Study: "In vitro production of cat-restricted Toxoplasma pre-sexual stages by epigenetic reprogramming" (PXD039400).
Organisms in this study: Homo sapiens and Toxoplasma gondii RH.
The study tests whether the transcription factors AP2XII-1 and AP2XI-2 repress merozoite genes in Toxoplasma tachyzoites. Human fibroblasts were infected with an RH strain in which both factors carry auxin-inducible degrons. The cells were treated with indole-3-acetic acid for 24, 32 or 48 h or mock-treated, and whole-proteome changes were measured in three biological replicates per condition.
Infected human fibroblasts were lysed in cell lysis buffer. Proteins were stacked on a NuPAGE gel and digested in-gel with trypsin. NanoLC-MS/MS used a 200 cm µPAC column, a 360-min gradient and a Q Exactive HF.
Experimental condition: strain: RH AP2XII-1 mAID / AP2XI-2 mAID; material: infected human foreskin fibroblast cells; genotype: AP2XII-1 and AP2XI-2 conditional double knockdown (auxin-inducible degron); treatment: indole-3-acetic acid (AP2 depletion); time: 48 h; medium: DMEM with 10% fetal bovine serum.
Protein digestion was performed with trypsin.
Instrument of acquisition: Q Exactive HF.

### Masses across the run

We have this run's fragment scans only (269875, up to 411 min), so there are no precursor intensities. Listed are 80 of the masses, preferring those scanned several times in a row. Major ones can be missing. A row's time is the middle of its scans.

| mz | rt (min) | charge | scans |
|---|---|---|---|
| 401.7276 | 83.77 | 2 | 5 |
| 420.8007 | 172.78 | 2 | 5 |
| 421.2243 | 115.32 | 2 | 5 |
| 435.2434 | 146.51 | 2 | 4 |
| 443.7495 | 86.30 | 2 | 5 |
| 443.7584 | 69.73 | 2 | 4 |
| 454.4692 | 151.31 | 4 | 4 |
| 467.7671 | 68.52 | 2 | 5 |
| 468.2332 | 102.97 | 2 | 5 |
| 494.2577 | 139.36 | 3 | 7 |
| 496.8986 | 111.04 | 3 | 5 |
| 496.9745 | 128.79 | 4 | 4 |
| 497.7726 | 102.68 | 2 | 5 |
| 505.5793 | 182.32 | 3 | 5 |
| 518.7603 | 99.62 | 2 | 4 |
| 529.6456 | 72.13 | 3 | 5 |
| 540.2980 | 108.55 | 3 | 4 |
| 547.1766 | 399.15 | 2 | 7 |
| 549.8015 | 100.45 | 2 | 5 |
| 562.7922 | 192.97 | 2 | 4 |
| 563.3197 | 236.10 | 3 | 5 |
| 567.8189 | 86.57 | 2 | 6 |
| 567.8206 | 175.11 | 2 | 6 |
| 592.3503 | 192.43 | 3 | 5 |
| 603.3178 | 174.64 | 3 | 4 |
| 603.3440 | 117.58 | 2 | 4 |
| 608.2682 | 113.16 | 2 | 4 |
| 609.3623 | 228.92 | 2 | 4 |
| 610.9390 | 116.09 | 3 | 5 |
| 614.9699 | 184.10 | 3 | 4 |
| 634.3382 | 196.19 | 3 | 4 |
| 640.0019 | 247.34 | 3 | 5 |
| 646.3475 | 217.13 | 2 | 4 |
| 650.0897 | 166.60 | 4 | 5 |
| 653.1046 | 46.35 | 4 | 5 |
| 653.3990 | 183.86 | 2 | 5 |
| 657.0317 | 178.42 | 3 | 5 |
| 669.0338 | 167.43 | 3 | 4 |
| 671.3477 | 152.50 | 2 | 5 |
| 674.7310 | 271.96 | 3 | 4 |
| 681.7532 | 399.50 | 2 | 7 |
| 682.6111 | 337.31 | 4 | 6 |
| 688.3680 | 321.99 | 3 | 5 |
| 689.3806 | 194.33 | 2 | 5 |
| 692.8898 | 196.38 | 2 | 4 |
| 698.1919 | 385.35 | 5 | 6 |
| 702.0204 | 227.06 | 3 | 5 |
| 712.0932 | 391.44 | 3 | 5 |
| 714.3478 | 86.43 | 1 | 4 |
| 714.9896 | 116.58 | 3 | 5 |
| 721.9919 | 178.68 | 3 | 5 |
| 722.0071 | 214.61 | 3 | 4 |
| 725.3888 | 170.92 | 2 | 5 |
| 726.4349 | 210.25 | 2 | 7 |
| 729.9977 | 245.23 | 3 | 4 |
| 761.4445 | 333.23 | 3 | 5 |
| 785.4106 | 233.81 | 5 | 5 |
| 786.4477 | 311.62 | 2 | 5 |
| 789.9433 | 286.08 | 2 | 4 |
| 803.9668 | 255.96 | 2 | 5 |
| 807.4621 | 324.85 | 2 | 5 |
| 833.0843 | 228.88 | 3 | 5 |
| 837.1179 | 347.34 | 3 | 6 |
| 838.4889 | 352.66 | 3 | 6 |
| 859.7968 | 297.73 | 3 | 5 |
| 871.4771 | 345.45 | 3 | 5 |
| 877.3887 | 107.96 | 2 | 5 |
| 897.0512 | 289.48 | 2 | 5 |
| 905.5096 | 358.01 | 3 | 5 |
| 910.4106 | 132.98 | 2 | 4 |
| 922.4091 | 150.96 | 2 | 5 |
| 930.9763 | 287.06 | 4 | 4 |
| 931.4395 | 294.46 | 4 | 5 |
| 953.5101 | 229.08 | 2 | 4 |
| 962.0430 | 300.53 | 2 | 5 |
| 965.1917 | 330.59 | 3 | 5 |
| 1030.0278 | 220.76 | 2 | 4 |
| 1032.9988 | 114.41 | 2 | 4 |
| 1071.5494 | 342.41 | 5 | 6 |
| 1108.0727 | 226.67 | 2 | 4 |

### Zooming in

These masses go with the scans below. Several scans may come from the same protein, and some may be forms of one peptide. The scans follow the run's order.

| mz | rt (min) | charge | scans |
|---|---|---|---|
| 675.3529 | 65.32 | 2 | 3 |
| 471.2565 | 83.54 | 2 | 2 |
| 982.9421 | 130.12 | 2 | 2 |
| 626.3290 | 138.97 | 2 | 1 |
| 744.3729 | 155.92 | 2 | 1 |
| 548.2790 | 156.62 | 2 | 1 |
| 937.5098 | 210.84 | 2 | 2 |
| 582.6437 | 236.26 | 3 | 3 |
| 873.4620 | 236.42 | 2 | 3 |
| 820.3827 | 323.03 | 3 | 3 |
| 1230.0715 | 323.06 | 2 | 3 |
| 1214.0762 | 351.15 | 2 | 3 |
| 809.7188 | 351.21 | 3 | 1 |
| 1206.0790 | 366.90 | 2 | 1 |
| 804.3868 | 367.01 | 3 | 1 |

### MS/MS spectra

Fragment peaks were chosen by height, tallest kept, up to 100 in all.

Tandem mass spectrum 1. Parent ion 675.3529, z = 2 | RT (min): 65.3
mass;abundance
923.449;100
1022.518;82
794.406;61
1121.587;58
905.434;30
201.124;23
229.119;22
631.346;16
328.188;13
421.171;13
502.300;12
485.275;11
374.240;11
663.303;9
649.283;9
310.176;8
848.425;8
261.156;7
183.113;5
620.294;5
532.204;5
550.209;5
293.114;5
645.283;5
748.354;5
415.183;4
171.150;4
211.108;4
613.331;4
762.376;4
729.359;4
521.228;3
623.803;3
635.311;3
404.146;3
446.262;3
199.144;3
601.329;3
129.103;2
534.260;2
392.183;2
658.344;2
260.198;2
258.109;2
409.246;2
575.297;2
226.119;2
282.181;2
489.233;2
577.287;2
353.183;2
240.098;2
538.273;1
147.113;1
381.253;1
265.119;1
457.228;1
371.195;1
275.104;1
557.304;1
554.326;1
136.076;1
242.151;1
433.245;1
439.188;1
Assignment: EVVVEYEQLNK, confident, 99%
Protein: Heat shock protein 90 (BN1205_082150, A0A0F7V6Y1, Toxoplasma gondii)
Interpreted peaks:
147.11  y1
261.16  y2
374.24  y3
502.30  y4
631.35  y5
794.41  y6
923.45  y7
1022.52  y8
1121.59  y9
229.12  b2
328.19  b3
129.10  y1-H2O
485.28  y4-NH3
613.33  y5-H2O
905.43  y7-H2O
211.11  b2-H2O
310.18  b3-H2O
409.25  b4-H2O
201.12  a2
171.15  internal-VV-CO
199.14  internal-VV
240.10  internal-EQ-H2O
242.15  internal-QL
258.11  internal-EQ
265.12  internal-EY-CO
275.10  internal-EY-H2O
293.11  internal-EY
353.18  internal-EQL-H2O
371.20  internal-EQL
392.18  internal-VEY
421.17  internal-YEQ
521.23  internal-VEYE
534.26  internal-YEQL
136.08  imm(Y)

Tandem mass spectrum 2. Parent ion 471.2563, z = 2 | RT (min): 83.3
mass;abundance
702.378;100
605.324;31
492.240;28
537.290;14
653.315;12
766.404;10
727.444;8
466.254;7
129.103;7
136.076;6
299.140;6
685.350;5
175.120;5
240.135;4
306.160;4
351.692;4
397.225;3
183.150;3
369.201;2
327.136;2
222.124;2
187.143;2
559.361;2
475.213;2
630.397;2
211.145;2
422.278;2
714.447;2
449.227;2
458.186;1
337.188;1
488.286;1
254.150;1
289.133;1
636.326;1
Assignment: (-17.03)-QKPLWMR, confident, 99%
Protein: Heat shock protein 90 (BN1205_082150, A0A0F7V6Y1, Toxoplasma gondii)
Interpreted peaks:
175.12  y1
306.16  y2
492.24  y3
605.32  y4
702.38  y5
351.69  y5 2+
240.14  b2
337.19  b3
289.13  y2-NH3
475.21  y3-NH3
685.35  y5-NH3
222.12  b2-H2O
183.15  internal-PL-CO
211.15  internal-PL
397.23  internal-PLW

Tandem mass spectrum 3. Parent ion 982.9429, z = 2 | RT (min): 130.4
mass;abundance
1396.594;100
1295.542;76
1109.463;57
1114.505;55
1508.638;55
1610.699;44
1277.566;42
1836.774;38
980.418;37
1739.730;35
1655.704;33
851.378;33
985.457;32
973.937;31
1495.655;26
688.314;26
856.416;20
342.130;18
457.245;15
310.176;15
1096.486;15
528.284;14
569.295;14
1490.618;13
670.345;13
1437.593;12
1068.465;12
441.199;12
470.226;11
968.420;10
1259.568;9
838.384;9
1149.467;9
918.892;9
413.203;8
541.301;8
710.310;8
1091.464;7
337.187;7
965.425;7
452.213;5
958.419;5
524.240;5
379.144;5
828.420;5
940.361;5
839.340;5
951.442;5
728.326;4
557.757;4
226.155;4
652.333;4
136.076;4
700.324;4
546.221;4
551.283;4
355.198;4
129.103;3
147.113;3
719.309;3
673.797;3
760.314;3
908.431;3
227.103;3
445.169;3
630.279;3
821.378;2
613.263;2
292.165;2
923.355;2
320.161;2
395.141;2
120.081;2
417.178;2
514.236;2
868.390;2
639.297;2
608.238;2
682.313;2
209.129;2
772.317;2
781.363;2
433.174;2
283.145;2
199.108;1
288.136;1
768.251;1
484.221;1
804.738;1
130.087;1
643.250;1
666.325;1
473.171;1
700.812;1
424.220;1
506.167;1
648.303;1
Assignment: KPEDVTWEEYC(+57.02)AFYK, confident, 99%
Protein: Heat shock protein 90 (BN1205_082150, A0A0F7V6Y1, Toxoplasma gondii)
Interpreted peaks:
147.11  y1
310.18  y2
457.25  y3
528.28  y4
688.31  y5
851.38  y6
980.42  y7
1109.46  y8
1295.54  y9
1396.59  y10
1495.66  y11
1610.70  y12
1739.73  y13
1836.77  y14
918.89  y14 2+
226.16  b2
355.20  b3
470.23  b4
569.30  b5
670.35  b6
856.42  b7
985.46  b8
1114.51  b9
557.76  b9 2+
1277.57  b10
1437.59  b11
719.31  b11 2+
1508.64  b12
1655.70  b13
129.10  y1-H2O
130.09  y1-NH3
292.17  y2-H2O
209.13  b2-NH3
337.19  b3-H2O
452.21  b4-H2O
551.28  b5-H2O
652.33  b6-H2O
1096.49  b9-H2O
1259.57  b10-H2O
630.28  b10-H2O 2+
1490.62  b12-H2O
541.30  a5
828.42  a7
973.94  precursor-H2O 2+
199.11  internal-PE-CO
227.10  internal-PE
288.14  internal-TW
342.13  internal-PED
379.14  internal-C(+57.02)AF
395.14  internal-YC(+57.02)A
417.18  internal-TWE
441.20  internal-PEDV
445.17  internal-WEE
546.22  internal-TWEE
608.24  internal-WEEY
728.33  internal-PEDVTW
120.08  imm(F)
136.08  imm(Y)

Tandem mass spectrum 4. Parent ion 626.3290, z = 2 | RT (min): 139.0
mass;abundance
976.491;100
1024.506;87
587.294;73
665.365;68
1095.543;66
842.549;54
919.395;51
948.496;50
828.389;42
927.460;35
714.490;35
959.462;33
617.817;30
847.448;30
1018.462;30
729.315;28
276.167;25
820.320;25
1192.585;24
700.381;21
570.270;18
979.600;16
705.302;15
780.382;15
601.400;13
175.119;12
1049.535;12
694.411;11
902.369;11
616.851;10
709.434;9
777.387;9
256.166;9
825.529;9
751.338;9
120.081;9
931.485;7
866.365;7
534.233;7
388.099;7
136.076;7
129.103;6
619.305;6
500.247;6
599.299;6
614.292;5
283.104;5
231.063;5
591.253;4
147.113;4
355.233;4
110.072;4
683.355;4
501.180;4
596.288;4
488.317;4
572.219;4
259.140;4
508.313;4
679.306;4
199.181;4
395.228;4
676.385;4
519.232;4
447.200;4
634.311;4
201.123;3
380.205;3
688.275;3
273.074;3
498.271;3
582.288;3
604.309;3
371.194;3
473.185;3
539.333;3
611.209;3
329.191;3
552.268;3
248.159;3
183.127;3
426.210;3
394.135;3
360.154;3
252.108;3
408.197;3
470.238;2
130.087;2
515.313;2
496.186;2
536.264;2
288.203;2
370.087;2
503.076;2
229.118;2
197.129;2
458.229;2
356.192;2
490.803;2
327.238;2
Assignment: RAPFDLFETR, confident, 99%
Protein: Heat shock protein 90 (BN1205_082150, A0A0F7V6Y1, Toxoplasma gondii)
Interpreted peaks:
175.12  y1
276.17  y2
665.37  y5
780.38  y6
927.46  y7
1024.51  y8
1095.54  y9
587.29  b5
700.38  b6
847.45  b7
976.49  b8
259.14  y2-NH3
570.27  b5-NH3
683.36  b6-NH3
959.46  b8-NH3
948.50  a8
617.82  precursor-NH3 2+
201.12  internal-DL-CO
229.12  internal-DL
360.15  internal-PFD
120.08  imm(F)

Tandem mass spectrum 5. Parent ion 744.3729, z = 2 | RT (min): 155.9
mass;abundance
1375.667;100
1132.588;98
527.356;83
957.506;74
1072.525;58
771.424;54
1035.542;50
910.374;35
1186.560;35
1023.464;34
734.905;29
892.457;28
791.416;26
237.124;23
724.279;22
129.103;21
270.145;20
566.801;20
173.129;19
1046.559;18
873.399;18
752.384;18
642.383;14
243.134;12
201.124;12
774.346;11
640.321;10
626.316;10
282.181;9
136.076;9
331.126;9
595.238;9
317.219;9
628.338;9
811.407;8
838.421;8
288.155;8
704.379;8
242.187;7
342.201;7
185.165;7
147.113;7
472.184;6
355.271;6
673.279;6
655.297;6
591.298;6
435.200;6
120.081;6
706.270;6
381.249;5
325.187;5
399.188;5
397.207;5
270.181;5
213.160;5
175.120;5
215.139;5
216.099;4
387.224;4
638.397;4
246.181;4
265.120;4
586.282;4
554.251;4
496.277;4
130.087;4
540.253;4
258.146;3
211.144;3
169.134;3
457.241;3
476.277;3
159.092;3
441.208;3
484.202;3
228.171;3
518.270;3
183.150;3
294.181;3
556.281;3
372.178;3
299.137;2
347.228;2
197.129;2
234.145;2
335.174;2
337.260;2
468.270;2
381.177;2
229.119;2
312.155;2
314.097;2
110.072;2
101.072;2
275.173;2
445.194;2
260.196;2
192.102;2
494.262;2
Assignment: SLTNDWEDPLAVK, confident, 99%
Protein: Heat shock protein 90 (BN1205_082150, A0A0F7V6Y1, Toxoplasma gondii)
Interpreted peaks:
147.11  y1
246.18  y2
317.22  y3
527.36  y5
642.38  y6
771.42  y7
957.51  y8
1072.53  y9
201.12  b2
129.10  y1-H2O
130.09  y1-NH3
228.17  y2-H2O
399.19  b4-NH3
173.13  a2
282.18  internal-PLA
331.13  internal-TND
381.25  internal-PLAV
397.21  internal-DPLA
159.09  imm(W)
Likely also present: SSLVIEVKPADAETSLDEISK, charge 3, m/z 744.40; its peaks: y2 234.15, b3 288.16, y3 347.23, b4 387.22, y5 591.30, y6 704.38, y7 791.42, y13 1375.67

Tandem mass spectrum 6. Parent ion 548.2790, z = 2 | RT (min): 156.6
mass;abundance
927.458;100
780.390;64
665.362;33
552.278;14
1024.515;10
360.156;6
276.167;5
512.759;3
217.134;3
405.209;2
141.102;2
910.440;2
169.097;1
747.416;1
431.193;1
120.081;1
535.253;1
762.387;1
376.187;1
Compared with scan 4, this peptide measures about 156.10 Da lighter. Recurring here: scan 4's y2, y5, y6, y7 and y8. Shifted by that mass: that scan's b5 to 431.19 (b4 here).
Assignment: APFDLFETR, confident, 99%
Protein: Heat shock protein 90 (BN1205_082150, A0A0F7V6Y1, Toxoplasma gondii)
Interpreted peaks:
276.17  y2
405.21  y3
552.28  y4
665.36  y5
780.39  y6
927.46  y7
1024.52  y8
512.76  y8 2+
169.10  b2
431.19  b4
535.25  y4-NH3
141.10  a2
360.16  internal-PFD
376.19  internal-FDL
120.08  imm(F)

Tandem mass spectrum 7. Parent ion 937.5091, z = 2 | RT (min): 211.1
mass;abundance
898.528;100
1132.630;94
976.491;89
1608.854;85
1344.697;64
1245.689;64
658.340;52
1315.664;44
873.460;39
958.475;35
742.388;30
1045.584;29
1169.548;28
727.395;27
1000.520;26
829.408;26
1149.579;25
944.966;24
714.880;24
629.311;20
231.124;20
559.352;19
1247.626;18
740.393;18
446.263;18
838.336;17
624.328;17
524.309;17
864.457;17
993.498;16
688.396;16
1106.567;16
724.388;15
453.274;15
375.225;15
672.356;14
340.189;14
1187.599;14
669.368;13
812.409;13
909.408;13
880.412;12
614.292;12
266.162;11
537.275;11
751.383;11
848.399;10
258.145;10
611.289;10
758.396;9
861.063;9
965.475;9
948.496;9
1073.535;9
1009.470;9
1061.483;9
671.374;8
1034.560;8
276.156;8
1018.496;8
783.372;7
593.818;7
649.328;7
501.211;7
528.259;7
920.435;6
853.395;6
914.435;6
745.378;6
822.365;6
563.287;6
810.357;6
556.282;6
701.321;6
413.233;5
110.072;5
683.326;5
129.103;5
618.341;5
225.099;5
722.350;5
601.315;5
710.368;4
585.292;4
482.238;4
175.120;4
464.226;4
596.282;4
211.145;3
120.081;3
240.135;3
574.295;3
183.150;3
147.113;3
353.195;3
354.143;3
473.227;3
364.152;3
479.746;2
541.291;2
Assignment: KHSEFISFPIELAVEK, confident, 99%
Protein: Heat shock protein 90 (BN1205_082150, A0A0F7V6Y1, Toxoplasma gondii)
Interpreted peaks:
147.11  y1
276.16  y2
375.23  y3
446.26  y4
559.35  y5
688.40  y6
898.53  y8
1045.58  y9
1132.63  y10
1608.85  y14
873.46  y15 2+
266.16  b2
353.20  b3
482.24  b4
629.31  b5
742.39  b6
976.49  b8
1073.54  b9
537.28  b9 2+
593.82  b10 2+
1315.66  b11
658.34  b11 2+
714.88  b12 2+
864.46  b15 2+
129.10  y1-H2O
258.15  y2-H2O
464.23  b4-H2O
611.29  b5-H2O
724.39  b6-H2O
958.48  b8-H2O
479.75  b8-H2O 2+
649.33  b11-H2O 2+
601.32  a5
948.50  a8
183.15  internal-PI-CO
211.15  internal-PI
225.10  internal-HS
340.19  internal-PIE
354.14  internal-HSE
364.15  internal-SEF
453.27  internal-PIEL
501.21  internal-HSEF
524.31  internal-PIELA
110.07  imm(H)
120.08  imm(F)

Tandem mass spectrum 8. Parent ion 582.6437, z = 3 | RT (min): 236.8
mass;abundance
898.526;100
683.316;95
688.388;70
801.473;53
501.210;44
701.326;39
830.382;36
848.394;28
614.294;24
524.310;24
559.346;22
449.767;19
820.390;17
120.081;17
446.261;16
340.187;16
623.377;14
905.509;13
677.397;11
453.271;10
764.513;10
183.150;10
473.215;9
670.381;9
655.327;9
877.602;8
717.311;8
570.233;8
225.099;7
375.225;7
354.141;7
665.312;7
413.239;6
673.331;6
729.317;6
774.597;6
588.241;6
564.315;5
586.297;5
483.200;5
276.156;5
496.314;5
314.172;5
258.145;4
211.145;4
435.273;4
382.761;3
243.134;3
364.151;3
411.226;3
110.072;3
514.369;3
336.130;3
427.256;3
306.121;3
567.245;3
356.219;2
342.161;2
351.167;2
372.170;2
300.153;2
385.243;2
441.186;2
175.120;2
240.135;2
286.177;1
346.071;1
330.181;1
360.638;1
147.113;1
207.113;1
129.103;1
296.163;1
Compared with scan 7, this peptide measures about 128.09 Da lighter. Recurring here: scan 7's y1, y2, y3, y4, y5, y6 and y8. Moved by the same mass: scan 7's b3 to 225.10 (b2 here), b4 to 354.14 (b3 here), b5 to 501.21 (b4 here), b6 to 614.29 (b5 here), b8 to 848.39 (b7 here).
Assignment: HSEFISFPIELAVEK, confident, 99%
Protein: Heat shock protein 90 (BN1205_082150, A0A0F7V6Y1, Toxoplasma gondii)
Interpreted peaks:
147.11  y1
276.16  y2
375.23  y3
446.26  y4
559.35  y5
688.39  y6
801.47  y7
898.53  y8
449.77  y8 2+
225.10  b2
354.14  b3
501.21  b4
614.29  b5
701.33  b6
351.17  b6 2+
848.39  b7
129.10  y1-H2O
258.15  y2-H2O
670.38  y6-H2O
336.13  b3-H2O
483.20  b4-H2O
683.32  b6-H2O
342.16  b6-H2O 2+
830.38  b7-H2O
473.22  a4
586.30  a5
673.33  a6
183.15  internal-PI-CO
211.15  internal-PI
243.13  internal-IE
296.16  internal-ELA-H2O
314.17  internal-ELA
340.19  internal-PIE
356.22  internal-IEL
364.15  internal-SEF
413.24  internal-ELAV
427.26  internal-IELA
453.27  internal-PIEL
524.31  internal-PIELA
623.38  internal-PIELAV
110.07  imm(H)
120.08  imm(F)

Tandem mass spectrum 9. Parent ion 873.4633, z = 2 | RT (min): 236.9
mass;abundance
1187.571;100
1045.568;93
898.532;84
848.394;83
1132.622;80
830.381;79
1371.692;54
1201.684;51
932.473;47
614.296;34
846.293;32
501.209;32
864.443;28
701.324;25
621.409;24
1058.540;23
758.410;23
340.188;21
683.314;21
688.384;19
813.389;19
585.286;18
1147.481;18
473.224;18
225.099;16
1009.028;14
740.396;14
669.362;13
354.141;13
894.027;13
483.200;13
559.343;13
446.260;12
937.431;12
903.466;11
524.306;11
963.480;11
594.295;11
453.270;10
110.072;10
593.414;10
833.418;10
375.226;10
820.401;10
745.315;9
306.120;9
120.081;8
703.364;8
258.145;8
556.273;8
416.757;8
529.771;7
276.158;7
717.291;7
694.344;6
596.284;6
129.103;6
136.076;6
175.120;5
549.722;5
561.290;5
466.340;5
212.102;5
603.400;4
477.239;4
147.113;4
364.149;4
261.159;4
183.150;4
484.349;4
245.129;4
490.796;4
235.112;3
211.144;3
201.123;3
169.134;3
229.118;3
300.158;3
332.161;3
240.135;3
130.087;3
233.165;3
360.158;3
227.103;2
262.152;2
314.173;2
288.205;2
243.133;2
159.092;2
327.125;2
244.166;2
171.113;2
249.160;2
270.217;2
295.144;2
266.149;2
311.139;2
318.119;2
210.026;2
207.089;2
The same neutral mass as scan 8, in a different charge state and at about the same time. The peaks in common include scan 8's b7, y1, y2, y3, y4, y5, y6 and y8.
Assignment: HSEFISFPIELAVEK, confident, 99%
Protein: Heat shock protein 90 (BN1205_082150, A0A0F7V6Y1, Toxoplasma gondii)
Interpreted peaks:
147.11  y1
276.16  y2
375.23  y3
446.26  y4
559.34  y5
688.38  y6
898.53  y8
1132.62  y10
225.10  b2
354.14  b3
501.21  b4
614.30  b5
701.32  b6
848.39  b7
473.22  b8 2+
1058.54  b9
529.77  b9 2+
1187.57  b10
594.30  b10 2+
1371.69  b12
129.10  y1-H2O
130.09  y1-NH3
258.15  y2-H2O
207.09  b2-H2O
483.20  b4-H2O
596.28  b5-H2O
683.31  b6-H2O
830.38  b7-H2O
585.29  b10-H2O 2+
820.40  a7
864.44  precursor-H2O 2+
171.11  internal-AV
183.15  internal-PI-CO
201.12  internal-IS
211.14  internal-PI
229.12  internal-VE
233.17  internal-FI-CO
243.13  internal-IE
245.13  internal-FP
261.16  internal-FI
300.16  internal-AVE
314.17  internal-ELA
332.16  internal-SFP
340.19  internal-PIE
364.15  internal-SEF
453.27  internal-PIEL
524.31  internal-PIELA
110.07  imm(H)
120.08  imm(F)

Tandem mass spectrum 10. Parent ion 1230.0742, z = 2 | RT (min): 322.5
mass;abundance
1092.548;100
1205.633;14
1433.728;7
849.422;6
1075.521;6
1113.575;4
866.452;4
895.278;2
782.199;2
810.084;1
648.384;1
Assignment: VFIM(+15.99)DDC(+57.02)EDLIPEW(+31.99)LNFVR, tentative, 40% / none of these, tentative, 60%
Protein: Heat shock protein 90 (BN1205_082150, A0A0F7V6Y1, Toxoplasma gondii), if the peptide is right
Interpreted peaks:
648.38  y5
866.45  y6
1092.55  y8
1205.63  y9
849.42  y6-NH3
1075.52  y8-NH3

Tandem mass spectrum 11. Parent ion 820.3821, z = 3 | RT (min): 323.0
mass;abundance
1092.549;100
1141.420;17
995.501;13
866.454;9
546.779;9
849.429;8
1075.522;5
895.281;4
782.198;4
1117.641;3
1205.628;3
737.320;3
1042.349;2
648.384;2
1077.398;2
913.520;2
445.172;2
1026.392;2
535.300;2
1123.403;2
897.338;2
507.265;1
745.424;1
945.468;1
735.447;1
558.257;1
Assignment: VFIM(+15.99)DDC(+57.02)EDLIPEW(+31.99)LNFVR, fairly confident, 90%
Protein: Heat shock protein 90 (BN1205_082150, A0A0F7V6Y1, Toxoplasma gondii)
Interpreted peaks:
535.30  y4
648.38  y5
866.45  y6
995.50  y7
1092.55  y8
546.78  y8 2+
1205.63  y9
507.27  b4
737.32  b6
1026.39  b8
1141.42  b9
849.43  y6-NH3
1075.52  y8-NH3
1123.40  b9-H2O
445.17  internal-PEW(+31.99)
558.26  internal-IPEW(+31.99)

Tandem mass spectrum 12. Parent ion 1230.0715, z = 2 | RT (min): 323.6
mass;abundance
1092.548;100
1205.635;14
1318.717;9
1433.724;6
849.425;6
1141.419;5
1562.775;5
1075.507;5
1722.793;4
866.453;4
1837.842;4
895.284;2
Assignment: VFIM(+15.99)DDC(+57.02)EDLIPEW(+31.99)LNFVR, doubtful, 35% / none of these, leaning, 65%
Protein: Heat shock protein 90 (BN1205_082150, A0A0F7V6Y1, Toxoplasma gondii), if the peptide is right
Interpreted peaks:
866.45  y6
1092.55  y8
1205.64  y9
1318.72  y10
1562.78  y12
1837.84  y14
1141.42  b9
849.43  y6-NH3

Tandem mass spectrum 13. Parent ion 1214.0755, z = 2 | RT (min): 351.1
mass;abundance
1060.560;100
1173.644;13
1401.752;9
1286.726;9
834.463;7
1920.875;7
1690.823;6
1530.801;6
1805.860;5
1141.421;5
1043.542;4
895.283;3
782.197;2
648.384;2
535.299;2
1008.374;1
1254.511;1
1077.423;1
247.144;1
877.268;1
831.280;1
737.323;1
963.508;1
Relative to scan 11, the neutral mass is about 31.99 Da lighter. Recurring here: scan 11's b6, b9, y4 and y5. Moved by the same mass: that scan's y6 to 834.46, y7 to 963.51, y8 to 1060.56, y9 to 1173.64.
Assignment: VFIM(+15.99)DDC(+57.02)EDLIPEWLNFVR, confident, 99%
Protein: Heat shock protein 90 (BN1205_082150, A0A0F7V6Y1, Toxoplasma gondii)
Interpreted peaks:
535.30  y4
648.38  y5
834.46  y6
963.51  y7
1060.56  y8
1173.64  y9
1286.73  y10
1401.75  y11
1530.80  y12
1690.82  y13
1805.86  y14
1920.88  y15
247.14  b2
737.32  b6
1141.42  b9
1254.51  b10
1043.54  y8-NH3
1008.37  b8-H2O
1077.42  b9-CH4SO

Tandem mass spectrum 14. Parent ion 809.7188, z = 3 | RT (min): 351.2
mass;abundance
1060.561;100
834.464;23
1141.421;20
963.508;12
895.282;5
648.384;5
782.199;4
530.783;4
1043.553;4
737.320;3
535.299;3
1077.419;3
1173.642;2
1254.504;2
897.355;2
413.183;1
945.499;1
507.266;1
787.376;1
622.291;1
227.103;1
The same neutral mass as scan 13, at another charge and at about the same time. Shared peaks include scan 13's b9, b10, y4, y5, y6, y7, y8 and y9.
Assignment: VFIM(+15.99)DDC(+57.02)EDLIPEWLNFVR, confident, 99%
Protein: Heat shock protein 90 (BN1205_082150, A0A0F7V6Y1, Toxoplasma gondii)
Interpreted peaks:
535.30  y4
648.38  y5
834.46  y6
963.51  y7
1060.56  y8
530.78  y8 2+
1173.64  y9
507.27  b4
622.29  b5
737.32  b6
897.36  b7
1141.42  b9
1254.50  b10
945.50  y7-H2O
1077.42  b9-CH4SO
227.10  internal-PE
413.18  internal-PEW
787.38  internal-PEWLNF

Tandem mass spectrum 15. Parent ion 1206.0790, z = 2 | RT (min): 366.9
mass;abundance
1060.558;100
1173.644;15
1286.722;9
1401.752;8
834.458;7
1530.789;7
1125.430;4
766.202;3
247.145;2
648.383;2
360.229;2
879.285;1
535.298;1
Relative to scan 14, this peptide measures about 15.99 Da lighter. The peaks in common include that scan's y4, y5, y6, y8 and y9. Shifted by that mass: scan 14's b9 to 1125.43.
Assignment: VFIMDDC(+57.02)EDLIPEWLNFVR, confident, 99%
Protein: Heat shock protein 90 (BN1205_082150, A0A0F7V6Y1, Toxoplasma gondii)
Interpreted peaks:
535.30  y4
648.38  y5
834.46  y6
1060.56  y8
1173.64  y9
1286.72  y10
1401.75  y11
1530.79  y12
247.15  b2
360.23  b3
1125.43  b9

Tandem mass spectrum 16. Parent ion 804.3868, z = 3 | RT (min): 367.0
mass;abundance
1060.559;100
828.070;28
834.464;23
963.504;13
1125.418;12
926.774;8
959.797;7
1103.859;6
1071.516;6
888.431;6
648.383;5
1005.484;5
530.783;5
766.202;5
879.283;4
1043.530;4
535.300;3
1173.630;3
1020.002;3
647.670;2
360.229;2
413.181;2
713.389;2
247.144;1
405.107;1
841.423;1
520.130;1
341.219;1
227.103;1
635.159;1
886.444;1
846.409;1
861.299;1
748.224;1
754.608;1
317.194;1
Same neutral mass as scan 15, in a different charge state and at about the same time. Recurring here: that scan's b2, b3, b9, y4, y5, y6 and y8.
Assignment: VFIMDDC(+57.02)EDLIPEWLNFVR, confident, 99%
Protein: Heat shock protein 90 (BN1205_082150, A0A0F7V6Y1, Toxoplasma gondii)
Interpreted peaks:
535.30  y4
648.38  y5
834.46  y6
963.50  y7
1060.56  y8
530.78  y8 2+
247.14  b2
360.23  b3
1125.42  b9
1043.53  y8-NH3
227.10  internal-PE
405.11  internal-DC(+57.02)E
413.18  internal-PEW

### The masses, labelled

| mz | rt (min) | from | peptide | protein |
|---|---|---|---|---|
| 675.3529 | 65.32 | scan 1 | EVVVEYEQLNK | Heat shock protein 90 (A0A0F7V6Y1) |
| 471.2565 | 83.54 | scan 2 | (-17.03)-QKPLWMR | Heat shock protein 90 (A0A0F7V6Y1) |
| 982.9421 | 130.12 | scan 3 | KPEDVTWEEYC(+57.02)AFYK | Heat shock protein 90 (A0A0F7V6Y1) |
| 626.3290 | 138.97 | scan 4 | RAPFDLFETR | Heat shock protein 90 (A0A0F7V6Y1) |
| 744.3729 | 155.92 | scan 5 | SLTNDWEDPLAVK | Heat shock protein 90 (A0A0F7V6Y1) |
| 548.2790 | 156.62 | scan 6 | APFDLFETR | Heat shock protein 90 (A0A0F7V6Y1) |
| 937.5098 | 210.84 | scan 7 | KHSEFISFPIELAVEK | Heat shock protein 90 (A0A0F7V6Y1) |
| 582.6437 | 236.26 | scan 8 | HSEFISFPIELAVEK | Heat shock protein 90 (A0A0F7V6Y1) |
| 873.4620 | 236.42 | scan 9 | HSEFISFPIELAVEK | Heat shock protein 90 (A0A0F7V6Y1) |
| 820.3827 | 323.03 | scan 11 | VFIM(+15.99)DDC(+57.02)EDLIPEW(+31.99)LNFVR | Heat shock protein 90 (A0A0F7V6Y1) |
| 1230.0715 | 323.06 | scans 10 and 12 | VFIM(+15.99)DDC(+57.02)EDLIPEW(+31.99)LNFVR (only a guess) | Heat shock protein 90 (A0A0F7V6Y1), if the peptide is right |
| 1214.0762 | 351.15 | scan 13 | VFIM(+15.99)DDC(+57.02)EDLIPEWLNFVR | Heat shock protein 90 (A0A0F7V6Y1) |
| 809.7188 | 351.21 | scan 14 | VFIM(+15.99)DDC(+57.02)EDLIPEWLNFVR | Heat shock protein 90 (A0A0F7V6Y1) |
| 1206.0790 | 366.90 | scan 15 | VFIMDDC(+57.02)EDLIPEWLNFVR | Heat shock protein 90 (A0A0F7V6Y1) |
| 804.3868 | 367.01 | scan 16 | VFIMDDC(+57.02)EDLIPEWLNFVR | Heat shock protein 90 (A0A0F7V6Y1) |

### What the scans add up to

- Scans 1, 2, 3, 4, 5, 6, 7, 8, 9, 11, 13, 14, 15 and 16: 9 peptides of Heat shock protein 90 (BN1205_082150, A0A0F7V6Y1, Toxoplasma gondii). These scans cover residues 198-213, 259-304, 323-332 and 345-363 of its 708 residues. Scans 10 and 12 may belong here too.